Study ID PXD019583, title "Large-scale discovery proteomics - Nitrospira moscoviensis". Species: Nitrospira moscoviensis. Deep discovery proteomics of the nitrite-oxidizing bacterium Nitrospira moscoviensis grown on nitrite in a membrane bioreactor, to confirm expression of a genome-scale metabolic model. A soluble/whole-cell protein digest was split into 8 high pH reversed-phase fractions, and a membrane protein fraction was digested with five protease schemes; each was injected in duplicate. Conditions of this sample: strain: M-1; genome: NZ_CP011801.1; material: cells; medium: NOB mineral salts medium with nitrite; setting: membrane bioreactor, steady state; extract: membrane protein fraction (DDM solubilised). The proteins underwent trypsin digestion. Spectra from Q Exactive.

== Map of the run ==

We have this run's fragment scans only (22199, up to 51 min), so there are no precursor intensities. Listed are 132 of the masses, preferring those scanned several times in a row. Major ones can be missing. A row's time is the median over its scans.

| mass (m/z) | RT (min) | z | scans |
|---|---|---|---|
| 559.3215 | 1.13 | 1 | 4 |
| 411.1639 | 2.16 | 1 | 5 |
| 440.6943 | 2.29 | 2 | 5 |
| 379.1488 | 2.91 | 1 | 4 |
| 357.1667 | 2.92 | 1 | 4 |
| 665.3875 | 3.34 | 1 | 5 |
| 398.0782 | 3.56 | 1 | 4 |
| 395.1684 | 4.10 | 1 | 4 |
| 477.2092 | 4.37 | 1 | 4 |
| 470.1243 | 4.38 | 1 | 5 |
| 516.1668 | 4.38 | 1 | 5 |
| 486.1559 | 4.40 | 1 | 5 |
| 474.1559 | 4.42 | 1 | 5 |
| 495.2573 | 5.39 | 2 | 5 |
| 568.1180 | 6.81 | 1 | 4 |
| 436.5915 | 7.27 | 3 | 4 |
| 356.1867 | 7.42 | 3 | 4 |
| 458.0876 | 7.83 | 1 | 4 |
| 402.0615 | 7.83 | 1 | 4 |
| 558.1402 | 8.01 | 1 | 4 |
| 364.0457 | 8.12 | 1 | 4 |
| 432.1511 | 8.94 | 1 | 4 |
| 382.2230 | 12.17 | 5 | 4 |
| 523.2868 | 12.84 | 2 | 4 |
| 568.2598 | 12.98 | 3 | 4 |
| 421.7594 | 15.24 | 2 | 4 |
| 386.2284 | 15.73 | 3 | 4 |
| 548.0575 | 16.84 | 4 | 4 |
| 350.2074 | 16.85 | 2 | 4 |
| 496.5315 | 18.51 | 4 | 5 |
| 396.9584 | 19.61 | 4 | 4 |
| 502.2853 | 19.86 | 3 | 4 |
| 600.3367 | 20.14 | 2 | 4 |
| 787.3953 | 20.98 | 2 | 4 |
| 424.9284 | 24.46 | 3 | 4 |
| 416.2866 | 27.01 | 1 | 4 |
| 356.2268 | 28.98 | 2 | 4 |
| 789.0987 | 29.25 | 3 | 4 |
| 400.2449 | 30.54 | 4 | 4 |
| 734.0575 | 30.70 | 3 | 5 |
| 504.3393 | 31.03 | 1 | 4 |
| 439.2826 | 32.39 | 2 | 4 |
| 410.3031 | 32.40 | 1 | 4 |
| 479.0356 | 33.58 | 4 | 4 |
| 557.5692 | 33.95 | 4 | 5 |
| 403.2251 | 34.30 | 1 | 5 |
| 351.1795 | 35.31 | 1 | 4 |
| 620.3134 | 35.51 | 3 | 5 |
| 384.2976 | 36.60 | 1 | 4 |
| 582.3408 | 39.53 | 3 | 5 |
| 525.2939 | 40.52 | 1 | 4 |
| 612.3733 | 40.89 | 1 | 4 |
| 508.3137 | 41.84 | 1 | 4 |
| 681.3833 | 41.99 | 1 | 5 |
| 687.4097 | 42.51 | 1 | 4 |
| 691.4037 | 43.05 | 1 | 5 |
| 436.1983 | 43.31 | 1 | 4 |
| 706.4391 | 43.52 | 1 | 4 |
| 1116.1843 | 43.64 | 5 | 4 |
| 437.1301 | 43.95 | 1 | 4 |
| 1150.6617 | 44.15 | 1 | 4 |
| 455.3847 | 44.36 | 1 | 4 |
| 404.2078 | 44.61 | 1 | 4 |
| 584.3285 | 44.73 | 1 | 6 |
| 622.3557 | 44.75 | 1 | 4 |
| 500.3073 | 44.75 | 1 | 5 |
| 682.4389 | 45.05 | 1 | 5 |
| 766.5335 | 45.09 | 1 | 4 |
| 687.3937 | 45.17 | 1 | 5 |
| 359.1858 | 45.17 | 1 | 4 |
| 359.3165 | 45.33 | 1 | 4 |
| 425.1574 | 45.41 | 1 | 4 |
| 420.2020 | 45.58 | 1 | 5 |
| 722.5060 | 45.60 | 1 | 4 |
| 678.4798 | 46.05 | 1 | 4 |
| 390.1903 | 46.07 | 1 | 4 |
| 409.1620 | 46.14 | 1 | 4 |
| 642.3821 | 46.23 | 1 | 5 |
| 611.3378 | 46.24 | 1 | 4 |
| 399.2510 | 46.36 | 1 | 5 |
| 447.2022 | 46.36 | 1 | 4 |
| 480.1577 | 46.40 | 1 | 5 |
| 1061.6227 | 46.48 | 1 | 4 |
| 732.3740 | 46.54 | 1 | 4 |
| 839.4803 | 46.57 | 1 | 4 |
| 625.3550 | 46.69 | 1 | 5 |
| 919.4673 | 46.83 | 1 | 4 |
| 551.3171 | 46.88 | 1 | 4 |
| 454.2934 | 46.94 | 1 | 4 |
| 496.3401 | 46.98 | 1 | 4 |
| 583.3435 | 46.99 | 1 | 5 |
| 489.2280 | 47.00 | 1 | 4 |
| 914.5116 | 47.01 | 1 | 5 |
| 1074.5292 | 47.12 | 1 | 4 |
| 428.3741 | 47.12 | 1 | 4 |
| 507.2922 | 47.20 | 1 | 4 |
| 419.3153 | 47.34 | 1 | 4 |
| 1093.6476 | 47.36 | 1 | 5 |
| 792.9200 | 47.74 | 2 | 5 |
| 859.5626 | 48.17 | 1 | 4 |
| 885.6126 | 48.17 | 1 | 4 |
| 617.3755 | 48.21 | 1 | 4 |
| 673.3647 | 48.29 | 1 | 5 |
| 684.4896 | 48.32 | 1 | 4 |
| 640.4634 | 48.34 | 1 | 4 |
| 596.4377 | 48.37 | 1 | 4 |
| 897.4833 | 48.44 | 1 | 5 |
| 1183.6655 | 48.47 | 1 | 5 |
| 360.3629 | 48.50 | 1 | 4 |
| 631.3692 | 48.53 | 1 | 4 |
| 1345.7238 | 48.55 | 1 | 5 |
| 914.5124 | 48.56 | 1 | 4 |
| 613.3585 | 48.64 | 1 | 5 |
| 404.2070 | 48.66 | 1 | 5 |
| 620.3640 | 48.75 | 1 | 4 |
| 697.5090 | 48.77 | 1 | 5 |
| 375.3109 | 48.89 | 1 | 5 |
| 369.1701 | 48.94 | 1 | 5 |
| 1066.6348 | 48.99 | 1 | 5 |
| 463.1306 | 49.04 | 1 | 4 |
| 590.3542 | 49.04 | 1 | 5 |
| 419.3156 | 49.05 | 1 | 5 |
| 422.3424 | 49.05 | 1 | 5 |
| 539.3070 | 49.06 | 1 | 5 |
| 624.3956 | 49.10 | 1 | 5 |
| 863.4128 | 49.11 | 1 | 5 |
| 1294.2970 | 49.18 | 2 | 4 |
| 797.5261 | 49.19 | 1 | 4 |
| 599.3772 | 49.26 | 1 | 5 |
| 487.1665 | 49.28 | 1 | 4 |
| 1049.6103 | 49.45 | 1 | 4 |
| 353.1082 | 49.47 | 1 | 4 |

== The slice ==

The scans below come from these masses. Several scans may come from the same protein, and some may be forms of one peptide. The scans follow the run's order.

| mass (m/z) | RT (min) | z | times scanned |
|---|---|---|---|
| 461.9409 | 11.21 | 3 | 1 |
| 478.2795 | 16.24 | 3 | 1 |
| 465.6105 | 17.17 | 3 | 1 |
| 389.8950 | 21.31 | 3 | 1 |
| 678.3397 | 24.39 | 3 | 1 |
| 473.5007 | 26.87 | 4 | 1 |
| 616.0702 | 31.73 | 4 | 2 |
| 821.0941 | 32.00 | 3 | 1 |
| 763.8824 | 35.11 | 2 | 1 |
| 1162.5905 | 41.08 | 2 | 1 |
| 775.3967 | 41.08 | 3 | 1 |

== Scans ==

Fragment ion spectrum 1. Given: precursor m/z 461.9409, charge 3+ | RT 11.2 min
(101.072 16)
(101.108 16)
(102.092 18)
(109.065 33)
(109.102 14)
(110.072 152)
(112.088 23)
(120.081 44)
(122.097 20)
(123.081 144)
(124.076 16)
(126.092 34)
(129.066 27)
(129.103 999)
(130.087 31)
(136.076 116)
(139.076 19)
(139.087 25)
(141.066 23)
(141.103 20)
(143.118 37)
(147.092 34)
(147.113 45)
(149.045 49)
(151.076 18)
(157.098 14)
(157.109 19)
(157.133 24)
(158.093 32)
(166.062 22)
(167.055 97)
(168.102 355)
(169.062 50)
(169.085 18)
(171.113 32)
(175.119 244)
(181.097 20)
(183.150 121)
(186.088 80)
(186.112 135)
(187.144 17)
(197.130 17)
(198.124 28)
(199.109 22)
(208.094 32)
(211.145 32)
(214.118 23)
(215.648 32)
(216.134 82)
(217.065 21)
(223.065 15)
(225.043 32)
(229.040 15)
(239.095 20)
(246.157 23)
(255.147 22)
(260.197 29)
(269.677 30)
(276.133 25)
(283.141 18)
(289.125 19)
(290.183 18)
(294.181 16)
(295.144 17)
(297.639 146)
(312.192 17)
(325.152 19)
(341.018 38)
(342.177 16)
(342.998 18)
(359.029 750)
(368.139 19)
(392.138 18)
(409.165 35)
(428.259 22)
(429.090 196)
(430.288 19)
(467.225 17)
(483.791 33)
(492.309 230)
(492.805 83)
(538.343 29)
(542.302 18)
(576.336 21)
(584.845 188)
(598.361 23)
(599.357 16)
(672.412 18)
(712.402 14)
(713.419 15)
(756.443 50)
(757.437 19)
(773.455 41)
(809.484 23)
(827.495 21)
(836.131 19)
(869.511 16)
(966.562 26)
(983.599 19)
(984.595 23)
Shortlist:
1. SKGQPITLEVRR: 99%
Fragment annotation: y(1) +R at 175.119, y(3) +VR at 430.288, y(3)^2 at 215.648, y(5) +LE at 672.412, y(6) +T at 773.455, y(8) +PI at 983.599, y(8)^2 at 492.309, y(10)^2 +GQ at 584.845, b(2) +SK at 216.134, b(7) at 712.402, y(1)-H2O at 157.109, y(1)-NH3 at 158.093, y(4)-NH3 at 542.302, y(6)-NH3 at 756.443, y(7)-NH3 at 869.511, y(8)-NH3 at 966.562, y(8)-NH3^2 at 483.791, y(10)-NH3^2 at 576.336, b(2)-H2O at 198.124, b(2)-NH3 at 199.109, b(3)-H2O at 255.147, Q immonium at 101.072, K immonium at 101.108, R-NH3 immonium at 112.088, y(8) isotope at 984.595

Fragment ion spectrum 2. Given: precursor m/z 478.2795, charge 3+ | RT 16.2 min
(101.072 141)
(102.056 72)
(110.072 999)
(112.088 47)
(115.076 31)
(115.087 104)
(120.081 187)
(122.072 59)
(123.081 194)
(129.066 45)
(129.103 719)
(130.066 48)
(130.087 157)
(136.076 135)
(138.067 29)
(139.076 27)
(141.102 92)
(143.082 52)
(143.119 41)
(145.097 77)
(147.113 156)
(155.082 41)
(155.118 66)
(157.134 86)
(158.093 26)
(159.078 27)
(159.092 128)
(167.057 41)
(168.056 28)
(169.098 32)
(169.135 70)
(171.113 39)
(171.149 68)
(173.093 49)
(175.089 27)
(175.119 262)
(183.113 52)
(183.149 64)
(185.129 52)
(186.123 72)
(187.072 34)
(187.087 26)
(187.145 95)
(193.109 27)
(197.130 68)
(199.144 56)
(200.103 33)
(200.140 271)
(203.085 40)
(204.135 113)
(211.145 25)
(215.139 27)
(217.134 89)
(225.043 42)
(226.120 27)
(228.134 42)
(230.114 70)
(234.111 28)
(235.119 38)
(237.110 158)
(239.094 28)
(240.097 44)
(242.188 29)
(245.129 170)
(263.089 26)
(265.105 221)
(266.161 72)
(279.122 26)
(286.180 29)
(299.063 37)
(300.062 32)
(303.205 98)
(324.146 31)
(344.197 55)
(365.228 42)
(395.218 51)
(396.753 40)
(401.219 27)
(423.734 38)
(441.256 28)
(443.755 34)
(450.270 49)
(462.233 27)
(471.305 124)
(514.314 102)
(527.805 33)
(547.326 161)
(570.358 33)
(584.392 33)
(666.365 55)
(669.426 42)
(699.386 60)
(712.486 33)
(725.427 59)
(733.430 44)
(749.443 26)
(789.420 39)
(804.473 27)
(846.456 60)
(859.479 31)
Shortlist:
1. HKVVVWHPFVGK: 99%
Fragment annotation: y(1) +K at 147.113, y(2) +G at 204.135, y(3) +V at 303.205, y(4) +F at 450.270, y(5) +P at 547.326, b(2) +HK at 266.161, b(3) +V at 365.228, b(6) +VVW at 749.443, b(7)^2 +H at 443.755, y(1)-H2O at 129.103, y(1)-NH3 at 130.087, y(2)-H2O at 186.123, y(3)-NH3 at 286.180, int(PFV) at 344.197, int(PFVG) at 401.219, H immonium at 110.072, F immonium at 120.081, W immonium at 159.092

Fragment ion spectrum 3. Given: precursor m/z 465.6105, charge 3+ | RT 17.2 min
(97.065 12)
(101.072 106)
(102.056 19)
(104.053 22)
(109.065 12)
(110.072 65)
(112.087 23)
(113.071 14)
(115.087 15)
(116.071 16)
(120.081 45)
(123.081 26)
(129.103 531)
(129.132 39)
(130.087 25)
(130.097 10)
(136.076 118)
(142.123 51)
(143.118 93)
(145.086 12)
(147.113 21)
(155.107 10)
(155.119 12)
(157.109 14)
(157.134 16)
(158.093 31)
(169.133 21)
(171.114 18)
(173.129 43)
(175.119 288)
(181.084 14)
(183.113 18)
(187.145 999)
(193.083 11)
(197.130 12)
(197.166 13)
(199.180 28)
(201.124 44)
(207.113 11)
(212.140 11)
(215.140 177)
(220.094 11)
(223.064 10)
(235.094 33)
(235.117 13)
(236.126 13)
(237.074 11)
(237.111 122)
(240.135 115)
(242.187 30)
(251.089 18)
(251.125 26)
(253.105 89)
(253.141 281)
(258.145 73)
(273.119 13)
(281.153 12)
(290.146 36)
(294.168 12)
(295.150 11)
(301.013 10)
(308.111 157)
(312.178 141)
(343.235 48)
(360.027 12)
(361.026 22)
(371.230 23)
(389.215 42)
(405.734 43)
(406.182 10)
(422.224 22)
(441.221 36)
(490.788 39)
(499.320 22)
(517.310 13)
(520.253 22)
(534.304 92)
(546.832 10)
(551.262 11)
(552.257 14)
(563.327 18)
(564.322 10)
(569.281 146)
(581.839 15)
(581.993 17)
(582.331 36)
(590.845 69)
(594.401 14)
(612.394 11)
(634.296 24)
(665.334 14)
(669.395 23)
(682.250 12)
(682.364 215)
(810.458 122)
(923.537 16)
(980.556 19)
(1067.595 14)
Shortlist:
1. TILSGLKIQEHR: 99%
Fragment annotation: y(1) +R at 175.119, y(2) +H at 312.178, y(3) +E at 441.221, y(4) +Q at 569.281, y(5) +I at 682.364, y(6) +K at 810.458, y(6)^2 at 405.734, y(7) +L at 923.537, y(8)^2 +G at 490.788, y(9) +S at 1067.595, y(9)^2 at 534.304, y(10)^2 +L at 590.845, b(2) +TI at 215.140, y(1)-H2O at 157.109, y(1)-NH3 at 158.093, y(2)-H2O at 294.168, y(2)-NH3 at 295.150, y(4)-NH3 at 552.257, y(5)-NH3 at 665.334, y(10)-H2O^2 at 581.839, y(10)-NH3^2 at 582.331, b(2)-H2O at 197.130, a(2) at 187.145, int(GL-CO) at 143.118, int(GL) at 171.114, int(LS-CO) at 173.129, int(LS-H2O) at 183.113, int(LS) at 201.124, int(LSG-H2O) at 240.135, int(LK) at 242.187, int(LSG) at 258.145, int(ILSG) at 371.230, Q immonium at 101.072, E immonium at 102.056, H immonium at 110.072, R-NH3 immonium at 112.087

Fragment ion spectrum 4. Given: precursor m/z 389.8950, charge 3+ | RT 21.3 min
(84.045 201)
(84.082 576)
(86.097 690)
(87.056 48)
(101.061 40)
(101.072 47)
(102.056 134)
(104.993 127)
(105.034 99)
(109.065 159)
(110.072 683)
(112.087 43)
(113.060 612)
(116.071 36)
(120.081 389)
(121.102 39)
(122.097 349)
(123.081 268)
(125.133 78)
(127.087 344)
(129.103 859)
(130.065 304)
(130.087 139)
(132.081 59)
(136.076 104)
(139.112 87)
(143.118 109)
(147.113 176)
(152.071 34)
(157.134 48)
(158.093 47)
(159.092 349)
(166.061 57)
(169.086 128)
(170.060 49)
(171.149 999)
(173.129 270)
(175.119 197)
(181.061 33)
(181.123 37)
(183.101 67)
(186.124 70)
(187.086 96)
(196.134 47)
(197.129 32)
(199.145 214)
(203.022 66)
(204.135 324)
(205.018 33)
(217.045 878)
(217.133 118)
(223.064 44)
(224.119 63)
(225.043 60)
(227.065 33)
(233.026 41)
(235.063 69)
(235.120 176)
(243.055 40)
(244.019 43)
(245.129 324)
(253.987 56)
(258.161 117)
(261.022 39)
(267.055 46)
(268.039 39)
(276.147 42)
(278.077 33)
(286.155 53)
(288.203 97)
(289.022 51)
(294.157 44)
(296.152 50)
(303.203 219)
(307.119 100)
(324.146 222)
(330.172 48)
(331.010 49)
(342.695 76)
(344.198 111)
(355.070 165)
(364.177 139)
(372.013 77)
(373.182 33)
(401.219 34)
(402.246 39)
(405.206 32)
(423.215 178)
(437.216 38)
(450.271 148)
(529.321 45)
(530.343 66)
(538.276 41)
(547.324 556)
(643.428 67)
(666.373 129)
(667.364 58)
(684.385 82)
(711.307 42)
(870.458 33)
Compared with scan 2, the neutral mass is about 265.15 Da lighter. The peaks in common include that scan's y(1), y(2), y(3), y(4) and y(5).
Shortlist:
1. VVVWHPFVGK: 99%
Fragment annotation: y(1) +K at 147.113, y(2) +G at 204.135, y(3) +V at 303.203, y(4) +F at 450.271, y(5) +P at 547.324, y(6) +H at 684.385, y(6)^2 at 342.695, y(7) +W at 870.458, b(2) +VV at 199.145, y(1)-H2O at 129.103, y(1)-NH3 at 130.087, y(2)-H2O at 186.124, a(2) at 171.149, int(PFV) at 344.198, int(PFVG) at 401.219, int(VWH) at 423.215, K-NH3 immonium at 84.082, H immonium at 110.072, F immonium at 120.081, W immonium at 159.092

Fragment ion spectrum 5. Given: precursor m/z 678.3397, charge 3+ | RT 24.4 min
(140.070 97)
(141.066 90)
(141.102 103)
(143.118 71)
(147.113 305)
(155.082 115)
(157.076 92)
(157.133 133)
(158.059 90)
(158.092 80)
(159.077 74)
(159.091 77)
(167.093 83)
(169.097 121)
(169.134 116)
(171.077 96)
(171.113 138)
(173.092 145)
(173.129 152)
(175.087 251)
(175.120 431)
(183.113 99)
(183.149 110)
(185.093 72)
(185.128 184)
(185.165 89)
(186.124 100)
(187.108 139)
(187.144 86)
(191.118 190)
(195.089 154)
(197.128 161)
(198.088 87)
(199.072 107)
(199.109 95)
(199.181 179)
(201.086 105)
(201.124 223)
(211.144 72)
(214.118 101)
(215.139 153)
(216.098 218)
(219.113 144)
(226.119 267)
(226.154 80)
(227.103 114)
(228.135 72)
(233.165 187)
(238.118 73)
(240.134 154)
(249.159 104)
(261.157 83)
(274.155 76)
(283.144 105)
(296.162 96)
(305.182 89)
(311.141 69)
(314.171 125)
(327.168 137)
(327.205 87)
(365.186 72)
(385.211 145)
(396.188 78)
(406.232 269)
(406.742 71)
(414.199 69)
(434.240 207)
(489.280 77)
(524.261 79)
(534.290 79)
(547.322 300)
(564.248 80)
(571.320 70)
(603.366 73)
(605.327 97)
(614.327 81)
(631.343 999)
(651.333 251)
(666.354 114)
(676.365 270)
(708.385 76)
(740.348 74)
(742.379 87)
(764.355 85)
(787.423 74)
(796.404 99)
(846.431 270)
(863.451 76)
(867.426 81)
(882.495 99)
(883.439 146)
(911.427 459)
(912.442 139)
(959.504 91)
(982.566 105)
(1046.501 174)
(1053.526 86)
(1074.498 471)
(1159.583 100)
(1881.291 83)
Shortlist:
1. YDERVTFYLSQPQTSAK: 99%
Fragment annotation: y(1) +K at 147.113, y(3) +SA at 305.182, y(4) +T at 406.232, y(5) +Q at 534.290, y(6) +P at 631.343, y(8) +SQ at 846.431, y(9) +L at 959.504, b(4) at 564.248, b(6) +VT at 764.355, b(7) +F at 911.427, b(8) +Y at 1074.498, y(2)-NH3 at 201.124, y(7)-NH3 at 742.379, a(7) at 883.439, a(8) at 1046.501, int(PQT) at 327.168, int(PQTS) at 414.199

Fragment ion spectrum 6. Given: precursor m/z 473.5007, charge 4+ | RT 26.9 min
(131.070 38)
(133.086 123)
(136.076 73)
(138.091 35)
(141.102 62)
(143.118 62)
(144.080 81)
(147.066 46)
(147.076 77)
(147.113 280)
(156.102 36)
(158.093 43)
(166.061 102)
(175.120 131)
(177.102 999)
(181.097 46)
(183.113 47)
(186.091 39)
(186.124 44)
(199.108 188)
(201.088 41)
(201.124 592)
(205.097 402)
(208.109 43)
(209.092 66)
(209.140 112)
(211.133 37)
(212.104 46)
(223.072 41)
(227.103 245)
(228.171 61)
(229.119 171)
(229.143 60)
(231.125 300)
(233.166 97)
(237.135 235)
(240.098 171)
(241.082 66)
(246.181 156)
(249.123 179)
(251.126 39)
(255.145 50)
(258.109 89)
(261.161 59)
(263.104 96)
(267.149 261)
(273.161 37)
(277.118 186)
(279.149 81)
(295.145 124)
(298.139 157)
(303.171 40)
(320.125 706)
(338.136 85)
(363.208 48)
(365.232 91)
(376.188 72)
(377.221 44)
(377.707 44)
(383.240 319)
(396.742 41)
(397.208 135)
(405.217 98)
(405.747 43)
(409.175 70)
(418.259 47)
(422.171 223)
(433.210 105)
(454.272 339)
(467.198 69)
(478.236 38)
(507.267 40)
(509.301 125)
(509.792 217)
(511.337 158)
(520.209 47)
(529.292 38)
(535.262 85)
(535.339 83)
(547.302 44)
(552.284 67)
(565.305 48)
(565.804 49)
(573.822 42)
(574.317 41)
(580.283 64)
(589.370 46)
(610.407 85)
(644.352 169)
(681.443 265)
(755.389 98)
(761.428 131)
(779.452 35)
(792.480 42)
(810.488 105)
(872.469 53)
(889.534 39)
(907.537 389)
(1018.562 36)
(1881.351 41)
Shortlist:
1. GFDLFFEQPEAVKHVK: 99%
Fragment annotation: y(1) +K at 147.113, y(2) +V at 246.181, y(3) +H at 383.240, y(4) +K at 511.337, y(5) +V at 610.407, y(6) +A at 681.443, y(7) +E at 810.488, y(7)^2 at 405.747, y(8) +P at 907.537, y(8)^2 at 454.272, b(2) +GF at 205.097, b(3) +D at 320.125, b(4) +L at 433.210, b(5) +F at 580.283, y(2)-H2O at 228.171, y(3)-H2O at 365.232, y(7)-H2O at 792.480, y(7)-H2O^2 at 396.742, y(8)-H2O at 889.534, y(9)-NH3 at 1018.562, y(9)-H2O^2 at 509.301, y(9)-NH3^2 at 509.792, y(10)-H2O^2 at 573.822, y(10)-NH3^2 at 574.317, a(2) at 177.102, a(4) at 405.217, a(5) at 552.284, int(PE-CO) at 199.108, int(EA) at 201.088, int(DL-CO) at 201.124, int(PE-H2O) at 209.092, int(HV-CO) at 209.140, int(PE) at 227.103, int(DL) at 229.119, int(LF-CO) at 233.166, int(HV) at 237.135, int(EQ-H2O) at 240.098, int(FE-CO) at 249.123, int(EQ) at 258.109, int(LF) at 261.161, int(FD) at 263.104, int(FF-CO) at 267.149, int(FE) at 277.118, int(FF) at 295.145, int(PEA) at 298.139, int(FDL) at 376.188, int(PEAV) at 397.208

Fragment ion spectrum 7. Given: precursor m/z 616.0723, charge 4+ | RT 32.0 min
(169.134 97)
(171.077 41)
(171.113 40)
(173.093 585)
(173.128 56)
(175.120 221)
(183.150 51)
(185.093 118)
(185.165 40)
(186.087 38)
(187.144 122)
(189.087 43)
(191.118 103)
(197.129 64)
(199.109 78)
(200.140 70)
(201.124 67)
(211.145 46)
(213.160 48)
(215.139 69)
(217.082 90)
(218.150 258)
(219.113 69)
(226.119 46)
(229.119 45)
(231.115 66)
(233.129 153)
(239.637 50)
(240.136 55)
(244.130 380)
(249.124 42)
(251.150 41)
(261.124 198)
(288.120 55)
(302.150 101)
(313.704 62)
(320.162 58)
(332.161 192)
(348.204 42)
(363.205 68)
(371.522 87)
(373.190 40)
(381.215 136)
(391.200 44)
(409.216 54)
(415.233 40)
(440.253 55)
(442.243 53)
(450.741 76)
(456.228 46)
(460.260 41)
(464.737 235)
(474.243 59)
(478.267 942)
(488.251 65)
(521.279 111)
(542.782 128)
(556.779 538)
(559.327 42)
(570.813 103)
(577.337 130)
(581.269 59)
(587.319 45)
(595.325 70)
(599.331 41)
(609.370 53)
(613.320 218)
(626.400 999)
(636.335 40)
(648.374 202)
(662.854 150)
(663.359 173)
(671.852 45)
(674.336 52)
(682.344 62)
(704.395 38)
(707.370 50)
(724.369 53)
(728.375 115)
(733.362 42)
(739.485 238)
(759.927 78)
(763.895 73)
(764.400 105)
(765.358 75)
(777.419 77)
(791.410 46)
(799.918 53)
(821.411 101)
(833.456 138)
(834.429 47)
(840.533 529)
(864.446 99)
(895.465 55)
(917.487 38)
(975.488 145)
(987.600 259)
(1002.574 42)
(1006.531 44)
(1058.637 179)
Shortlist:
1. PSPPDRDPLHIVMAASEAVPYAK: 99%
Fragment annotation: y(2) +AK at 218.150, y(3) +Y at 381.215, y(4) +P at 478.267, y(4)^2 at 239.637, y(5) +V at 577.337, y(6) +A at 648.374, y(7) +E at 777.419, y(8) +S at 864.446, y(10) +AA at 1006.531, b(2) +PS at 185.093, b(7) at 765.358, b(9) +PL at 975.488, b(9)^2 at 488.251, b(10)^2 +H at 556.779, b(10)^3 at 371.522, b(11)^2 +I at 613.320, b(11)^3 at 409.216, b(12)^2 +V at 662.854, b(12)^3 at 442.243, b(13)^2 +M at 728.375, b(14)^2 +A at 763.895, y(2)-H2O at 200.140, y(2)-NH3 at 201.124, y(3)-H2O at 363.205, y(4)-H2O at 460.260, y(9)-H2O at 917.487, int(ASE) at 288.120, int(PYA) at 332.161, int(PLH) at 348.204, int(VMAA) at 373.190, int(PPDRD) at 581.269, b(12)^2 isotope at 663.359, b(14)^2 isotope at 764.400

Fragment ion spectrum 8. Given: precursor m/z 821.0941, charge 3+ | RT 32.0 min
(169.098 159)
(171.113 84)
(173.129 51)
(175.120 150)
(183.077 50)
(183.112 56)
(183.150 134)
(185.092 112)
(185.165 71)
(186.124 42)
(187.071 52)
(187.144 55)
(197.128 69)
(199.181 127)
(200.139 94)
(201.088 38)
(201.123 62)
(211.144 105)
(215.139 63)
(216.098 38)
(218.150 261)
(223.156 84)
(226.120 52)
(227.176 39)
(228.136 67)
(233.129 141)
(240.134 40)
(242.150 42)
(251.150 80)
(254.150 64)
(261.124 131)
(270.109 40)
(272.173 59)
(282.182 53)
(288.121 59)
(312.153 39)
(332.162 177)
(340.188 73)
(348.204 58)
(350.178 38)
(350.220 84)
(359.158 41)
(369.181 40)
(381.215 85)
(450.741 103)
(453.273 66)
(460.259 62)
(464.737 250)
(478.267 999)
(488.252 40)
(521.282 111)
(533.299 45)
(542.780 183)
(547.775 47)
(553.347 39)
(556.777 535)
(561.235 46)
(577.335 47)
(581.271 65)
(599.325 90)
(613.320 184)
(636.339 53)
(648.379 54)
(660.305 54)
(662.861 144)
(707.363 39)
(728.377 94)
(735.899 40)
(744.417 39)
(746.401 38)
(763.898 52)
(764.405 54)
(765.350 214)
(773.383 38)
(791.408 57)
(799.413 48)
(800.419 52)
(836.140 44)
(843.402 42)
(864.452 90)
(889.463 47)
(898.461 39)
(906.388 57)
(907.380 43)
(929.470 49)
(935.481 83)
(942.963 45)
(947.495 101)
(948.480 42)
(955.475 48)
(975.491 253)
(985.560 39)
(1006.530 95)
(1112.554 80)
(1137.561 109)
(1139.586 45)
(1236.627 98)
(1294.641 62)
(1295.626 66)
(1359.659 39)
The same neutral mass as scan 7, in a different charge state and at about the same time. Recurring here: scan 7's b(14)^2, y(2), y(3), y(4), y(5), y(6), y(8) and y(10).
Shortlist:
1. PSPPDRDPLHIVMAASEAVPYAK: 99%
Fragment annotation: y(2) +AK at 218.150, y(3) +Y at 381.215, y(4) +P at 478.267, y(5) +V at 577.335, y(6) +A at 648.379, y(8) +SE at 864.452, y(9) +A at 935.481, y(10) +A at 1006.530, y(11) +M at 1137.561, y(12) +V at 1236.627, y(15)^2 +LHI at 800.419, b(2) +PS at 185.092, b(7) at 765.350, b(9) +PL at 975.491, b(9)^2 at 488.252, b(10) +H at 1112.554, b(10)^2 at 556.777, b(11)^2 +I at 613.320, b(12)^2 +V at 662.861, b(13)^2 +M at 728.377, b(14)^2 +A at 763.898, b(15)^2 +A at 799.413, b(18)^2 +SEA at 942.963, y(2)-H2O at 200.139, y(2)-NH3 at 201.123, y(4)-H2O at 460.259, b(10)-H2O^2 at 547.775, b(17)-H2O^2 at 898.461, a(3) at 254.150, a(9) at 947.495, int(AV) at 171.113, int(EA-H2O) at 183.077, int(PL-CO) at 183.150, int(VP) at 197.128, int(EA) at 201.088, int(PL) at 211.144, int(LH-CO) at 223.156, int(PY-CO) at 233.129, int(LH) at 251.150, int(PY) at 261.124, int(ASE-H2O) at 270.109, int(ASE) at 288.121, int(PYA) at 332.162, int(PLH) at 348.204, int(HIV) at 350.220, int(AASE) at 359.158, int(PPDRD) at 581.271, b(14)^2 isotope at 764.405

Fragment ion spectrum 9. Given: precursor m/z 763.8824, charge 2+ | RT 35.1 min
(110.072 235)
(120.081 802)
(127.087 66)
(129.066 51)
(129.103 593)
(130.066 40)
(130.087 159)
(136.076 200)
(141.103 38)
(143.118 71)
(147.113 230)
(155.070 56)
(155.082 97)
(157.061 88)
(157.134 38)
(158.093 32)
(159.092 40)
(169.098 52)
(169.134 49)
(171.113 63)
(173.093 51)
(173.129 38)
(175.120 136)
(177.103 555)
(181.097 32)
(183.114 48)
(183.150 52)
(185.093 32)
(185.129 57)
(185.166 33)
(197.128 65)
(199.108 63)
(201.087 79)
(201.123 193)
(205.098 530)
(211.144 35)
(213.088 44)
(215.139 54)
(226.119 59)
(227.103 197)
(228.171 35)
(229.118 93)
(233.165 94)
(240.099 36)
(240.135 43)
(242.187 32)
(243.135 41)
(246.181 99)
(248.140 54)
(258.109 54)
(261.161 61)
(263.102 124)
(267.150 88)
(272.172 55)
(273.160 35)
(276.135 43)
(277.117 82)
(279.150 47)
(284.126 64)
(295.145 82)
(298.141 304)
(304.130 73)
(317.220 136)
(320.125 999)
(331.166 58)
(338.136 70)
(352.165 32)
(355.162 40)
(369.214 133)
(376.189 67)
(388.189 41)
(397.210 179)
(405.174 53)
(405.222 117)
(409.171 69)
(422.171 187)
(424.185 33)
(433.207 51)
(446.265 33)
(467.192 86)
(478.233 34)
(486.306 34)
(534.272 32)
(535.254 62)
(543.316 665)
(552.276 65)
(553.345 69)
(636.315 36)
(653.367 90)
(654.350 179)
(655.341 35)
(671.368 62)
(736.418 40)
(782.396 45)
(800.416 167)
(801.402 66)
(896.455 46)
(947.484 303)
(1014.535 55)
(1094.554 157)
Relative to scan 6, this peptide measures about 364.22 Da lighter. Recurring here: scan 6's b(2), b(3), b(4), y(1) and y(2). Moved by the same mass: that scan's y(6) to 317.220 (y(3) here), y(7) to 446.265 (y(4) here), y(8) to 543.316 (y(5) here).
Shortlist:
1. GFDLFFEQPEAVK: 99%
Fragment annotation: y(1) +K at 147.113, y(2) +V at 246.181, y(3) +A at 317.220, y(4) +E at 446.265, y(5) +P at 543.316, y(6) +Q at 671.368, y(7) +E at 800.416, y(8) +F at 947.484, y(9) +F at 1094.554, b(2) +GF at 205.098, b(3) +D at 320.125, b(4) +L at 433.207, y(1)-H2O at 129.103, y(1)-NH3 at 130.087, y(2)-H2O at 228.171, y(6)-H2O at 653.367, y(6)-NH3 at 654.350, a(2) at 177.103, int(AV-CO) at 143.118, int(AV) at 171.113, int(EA-CO) at 173.093, int(PE-CO) at 199.108, int(EA) at 201.087, int(DL-CO) at 201.123, int(QP) at 226.119, int(PE) at 227.103, int(DL) at 229.118, int(LF-CO) at 233.165, int(EQ-H2O) at 240.099, int(EQ) at 258.109, int(LF) at 261.161, int(FD) at 263.102, int(FF-CO) at 267.150, int(FE) at 277.117, int(FF) at 295.145, int(PEA) at 298.141, int(EQP) at 355.162, int(FDL) at 376.189, int(PEAV) at 397.210, int(FFE) at 424.185, F immonium at 120.081

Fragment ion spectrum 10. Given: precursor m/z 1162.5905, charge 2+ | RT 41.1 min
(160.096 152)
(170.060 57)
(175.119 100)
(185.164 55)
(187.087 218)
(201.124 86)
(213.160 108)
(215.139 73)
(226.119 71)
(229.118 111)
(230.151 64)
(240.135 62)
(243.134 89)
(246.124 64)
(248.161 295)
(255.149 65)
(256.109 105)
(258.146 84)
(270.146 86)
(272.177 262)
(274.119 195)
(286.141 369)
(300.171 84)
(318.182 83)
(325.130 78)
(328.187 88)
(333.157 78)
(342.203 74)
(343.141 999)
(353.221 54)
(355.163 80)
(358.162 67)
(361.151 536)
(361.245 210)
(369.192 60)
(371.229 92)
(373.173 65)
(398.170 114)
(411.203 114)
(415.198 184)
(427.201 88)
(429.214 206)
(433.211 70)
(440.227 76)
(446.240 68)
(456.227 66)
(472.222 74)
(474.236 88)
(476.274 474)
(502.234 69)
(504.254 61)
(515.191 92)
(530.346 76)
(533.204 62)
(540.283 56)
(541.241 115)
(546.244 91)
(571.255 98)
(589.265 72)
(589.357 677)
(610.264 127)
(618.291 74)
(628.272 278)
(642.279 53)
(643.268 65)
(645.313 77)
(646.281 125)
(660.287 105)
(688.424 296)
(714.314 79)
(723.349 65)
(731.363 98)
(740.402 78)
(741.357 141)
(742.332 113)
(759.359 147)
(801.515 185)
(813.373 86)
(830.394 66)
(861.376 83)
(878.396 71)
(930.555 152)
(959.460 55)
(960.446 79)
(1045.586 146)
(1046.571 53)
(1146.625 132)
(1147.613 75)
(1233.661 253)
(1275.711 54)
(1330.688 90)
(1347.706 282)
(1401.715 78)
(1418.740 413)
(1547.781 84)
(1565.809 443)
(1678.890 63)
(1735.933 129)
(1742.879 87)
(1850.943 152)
Shortlist:
1. SSWIDGLFANSTDELVLDLTK: 98%
Fragment annotation: y(2) +TK at 248.161, y(3) +L at 361.245, y(4) +D at 476.274, y(5) +L at 589.357, y(6) +V at 688.424, y(7) +L at 801.515, y(8) +E at 930.555, y(9) +D at 1045.586, y(10) +T at 1146.625, y(11) +S at 1233.661, y(12) +N at 1347.706, y(13) +A at 1418.740, y(14) +F at 1565.809, y(15) +L at 1678.890, y(16) +G at 1735.933, y(17) +D at 1850.943, b(3) +SSW at 361.151, b(4) +I at 474.236, b(5) +D at 589.265, b(6) +G at 646.281, b(7) +L at 759.359, y(2)-H2O at 230.151, y(12)-NH3 at 1330.688, y(13)-NH3 at 1401.715, y(14)-H2O at 1547.781, b(3)-H2O at 343.141, b(4)-H2O at 456.227, b(5)-H2O at 571.255, b(6)-H2O at 628.272, b(7)-H2O at 741.357, b(9)-H2O at 959.460, a(3) at 333.157, a(4) at 446.240, a(6) at 618.291, int(LV-CO) at 185.164, int(ID-CO) at 201.124, int(LV) at 213.160, int(LT) at 215.139, int(ID) at 229.118, int(EL) at 243.134, int(SW-CO) at 246.124, int(SW-H2O) at 256.109, int(WI-CO) at 272.177, int(SW) at 274.119, int(IDG) at 286.141, int(WI) at 300.171, int(GLF) at 318.182, int(VLD) at 328.187, int(ELV) at 342.203, int(DEL) at 358.162, int(WID) at 415.198, int(DGLF) at 433.211, int(WIDG) at 472.222, int(SWID) at 502.234

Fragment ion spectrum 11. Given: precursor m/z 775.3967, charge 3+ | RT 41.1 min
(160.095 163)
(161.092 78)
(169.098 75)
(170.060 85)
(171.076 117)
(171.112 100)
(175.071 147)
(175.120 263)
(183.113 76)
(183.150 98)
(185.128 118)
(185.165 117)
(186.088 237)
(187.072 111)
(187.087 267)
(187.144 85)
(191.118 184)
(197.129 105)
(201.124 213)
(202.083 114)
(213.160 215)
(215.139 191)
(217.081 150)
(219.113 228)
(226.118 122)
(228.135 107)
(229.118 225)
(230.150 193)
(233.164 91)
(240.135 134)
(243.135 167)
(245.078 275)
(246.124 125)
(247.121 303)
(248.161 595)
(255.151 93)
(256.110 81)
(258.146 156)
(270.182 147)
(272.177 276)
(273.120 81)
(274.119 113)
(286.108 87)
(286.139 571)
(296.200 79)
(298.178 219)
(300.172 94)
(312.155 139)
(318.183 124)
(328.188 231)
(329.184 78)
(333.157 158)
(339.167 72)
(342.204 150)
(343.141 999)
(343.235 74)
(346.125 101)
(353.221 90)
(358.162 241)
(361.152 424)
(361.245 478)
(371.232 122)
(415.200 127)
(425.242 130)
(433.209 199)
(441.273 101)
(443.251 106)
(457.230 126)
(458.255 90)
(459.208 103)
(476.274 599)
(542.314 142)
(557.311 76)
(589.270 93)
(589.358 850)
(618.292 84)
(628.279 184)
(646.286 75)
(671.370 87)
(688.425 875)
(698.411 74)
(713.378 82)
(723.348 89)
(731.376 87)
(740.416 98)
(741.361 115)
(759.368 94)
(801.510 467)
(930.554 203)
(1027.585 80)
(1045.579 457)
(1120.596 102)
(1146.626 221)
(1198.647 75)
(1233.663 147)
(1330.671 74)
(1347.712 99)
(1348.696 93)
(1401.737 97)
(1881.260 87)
Same neutral mass as scan 10, in a different charge state and at about the same time. The peaks in common include scan 10's y(5), y(6), y(7), y(8), y(9), y(10), y(11) and y(12).
Shortlist:
1. SSWIDGLFANSTDELVLDLTK: 99%
Fragment annotation: y(2) +TK at 248.161, y(3) +L at 361.245, y(4) +D at 476.274, y(5) +L at 589.358, y(6) +V at 688.425, y(7) +L at 801.510, y(8) +E at 930.554, y(9) +D at 1045.579, y(10) +T at 1146.626, y(11) +S at 1233.663, y(12) +N at 1347.712, b(2) +SS at 175.071, b(3) +W at 361.152, b(6) +IDG at 646.286, b(7) +L at 759.368, y(2)-H2O at 230.150, y(3)-H2O at 343.235, y(12)-NH3 at 1330.671, b(3)-H2O at 343.141, b(6)-H2O at 628.279, b(7)-H2O at 741.361, a(3) at 333.157, a(6) at 618.292, a(7) at 731.376, int(GL) at 171.112, int(LV-CO) at 185.165, int(AN) at 186.088, int(LT-CO) at 187.144, int(FA-CO) at 191.118, int(LT-H2O) at 197.129, int(ID-CO) at 201.124, int(NS) at 202.083, int(LV) at 213.160, int(LT) at 215.139, int(TD) at 217.081, int(FA) at 219.113, int(ID) at 229.118, int(EL) at 243.135, int(DE) at 245.078, int(SW-CO) at 246.124, int(SW-H2O) at 256.110, int(WI-CO) at 272.177, int(ANS) at 273.120, int(SW) at 274.119, int(IDG) at 286.139, int(WI) at 300.172, int(GLF) at 318.183, int(VLD) at 328.188, int(ELV) at 342.204, int(TDE) at 346.125, int(DEL) at 358.162, int(WID) at 415.200, int(DGLF) at 433.209, int(LVLD) at 441.273, int(LDLT) at 443.251, int(DELV) at 457.230, int(TDEL) at 459.208

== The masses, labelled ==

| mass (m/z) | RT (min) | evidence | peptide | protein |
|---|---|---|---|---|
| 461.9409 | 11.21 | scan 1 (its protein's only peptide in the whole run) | SKGQPITLEVRR | ecfE (rests on one peptide) |
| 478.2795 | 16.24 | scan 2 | HKVVVWHPFVGK | Rhamnogalacturonan lyase domain-containing protein (A0A0K2GHF5) |
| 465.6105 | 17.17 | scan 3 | TILSGLKIQEHR | Lipoprotein (A0A0K2GAC5) |
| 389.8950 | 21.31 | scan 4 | VVVWHPFVGK | Rhamnogalacturonan lyase domain-containing protein (A0A0K2GHF5) |
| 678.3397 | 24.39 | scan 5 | YDERVTFYLSQPQTSAK | Lipoprotein (A0A0K2GAC5) |
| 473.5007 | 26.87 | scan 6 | GFDLFFEQPEAVKHVK | Lipoprotein (A0A0K2GAC5) |
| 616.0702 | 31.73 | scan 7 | PSPPDRDPLHIVMAASEAVPYAK | glgA |
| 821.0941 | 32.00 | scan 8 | PSPPDRDPLHIVMAASEAVPYAK | glgA |
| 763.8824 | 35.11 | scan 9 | GFDLFFEQPEAVK | Lipoprotein (A0A0K2GAC5) |
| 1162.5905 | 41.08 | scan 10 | SSWIDGLFANSTDELVLDLTK | Lipoprotein (A0A0K2GAC5) |
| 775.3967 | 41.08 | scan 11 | SSWIDGLFANSTDELVLDLTK | Lipoprotein (A0A0K2GAC5) |

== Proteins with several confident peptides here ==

- Scans 2 and 4: 2 peptides of Rhamnogalacturonan lyase domain-containing protein (NITMOv2_3655, A0A0K2GHF5). These scans cover residues 231-242 of its 265 residues.
- Scans 3, 5, 6, 9, 10 and 11: 5 peptides of Lipoprotein (NITMOv2_1474, A0A0K2GAC5). These scans cover residues 71-82, 120-136 and 184-220 of its 234 residues.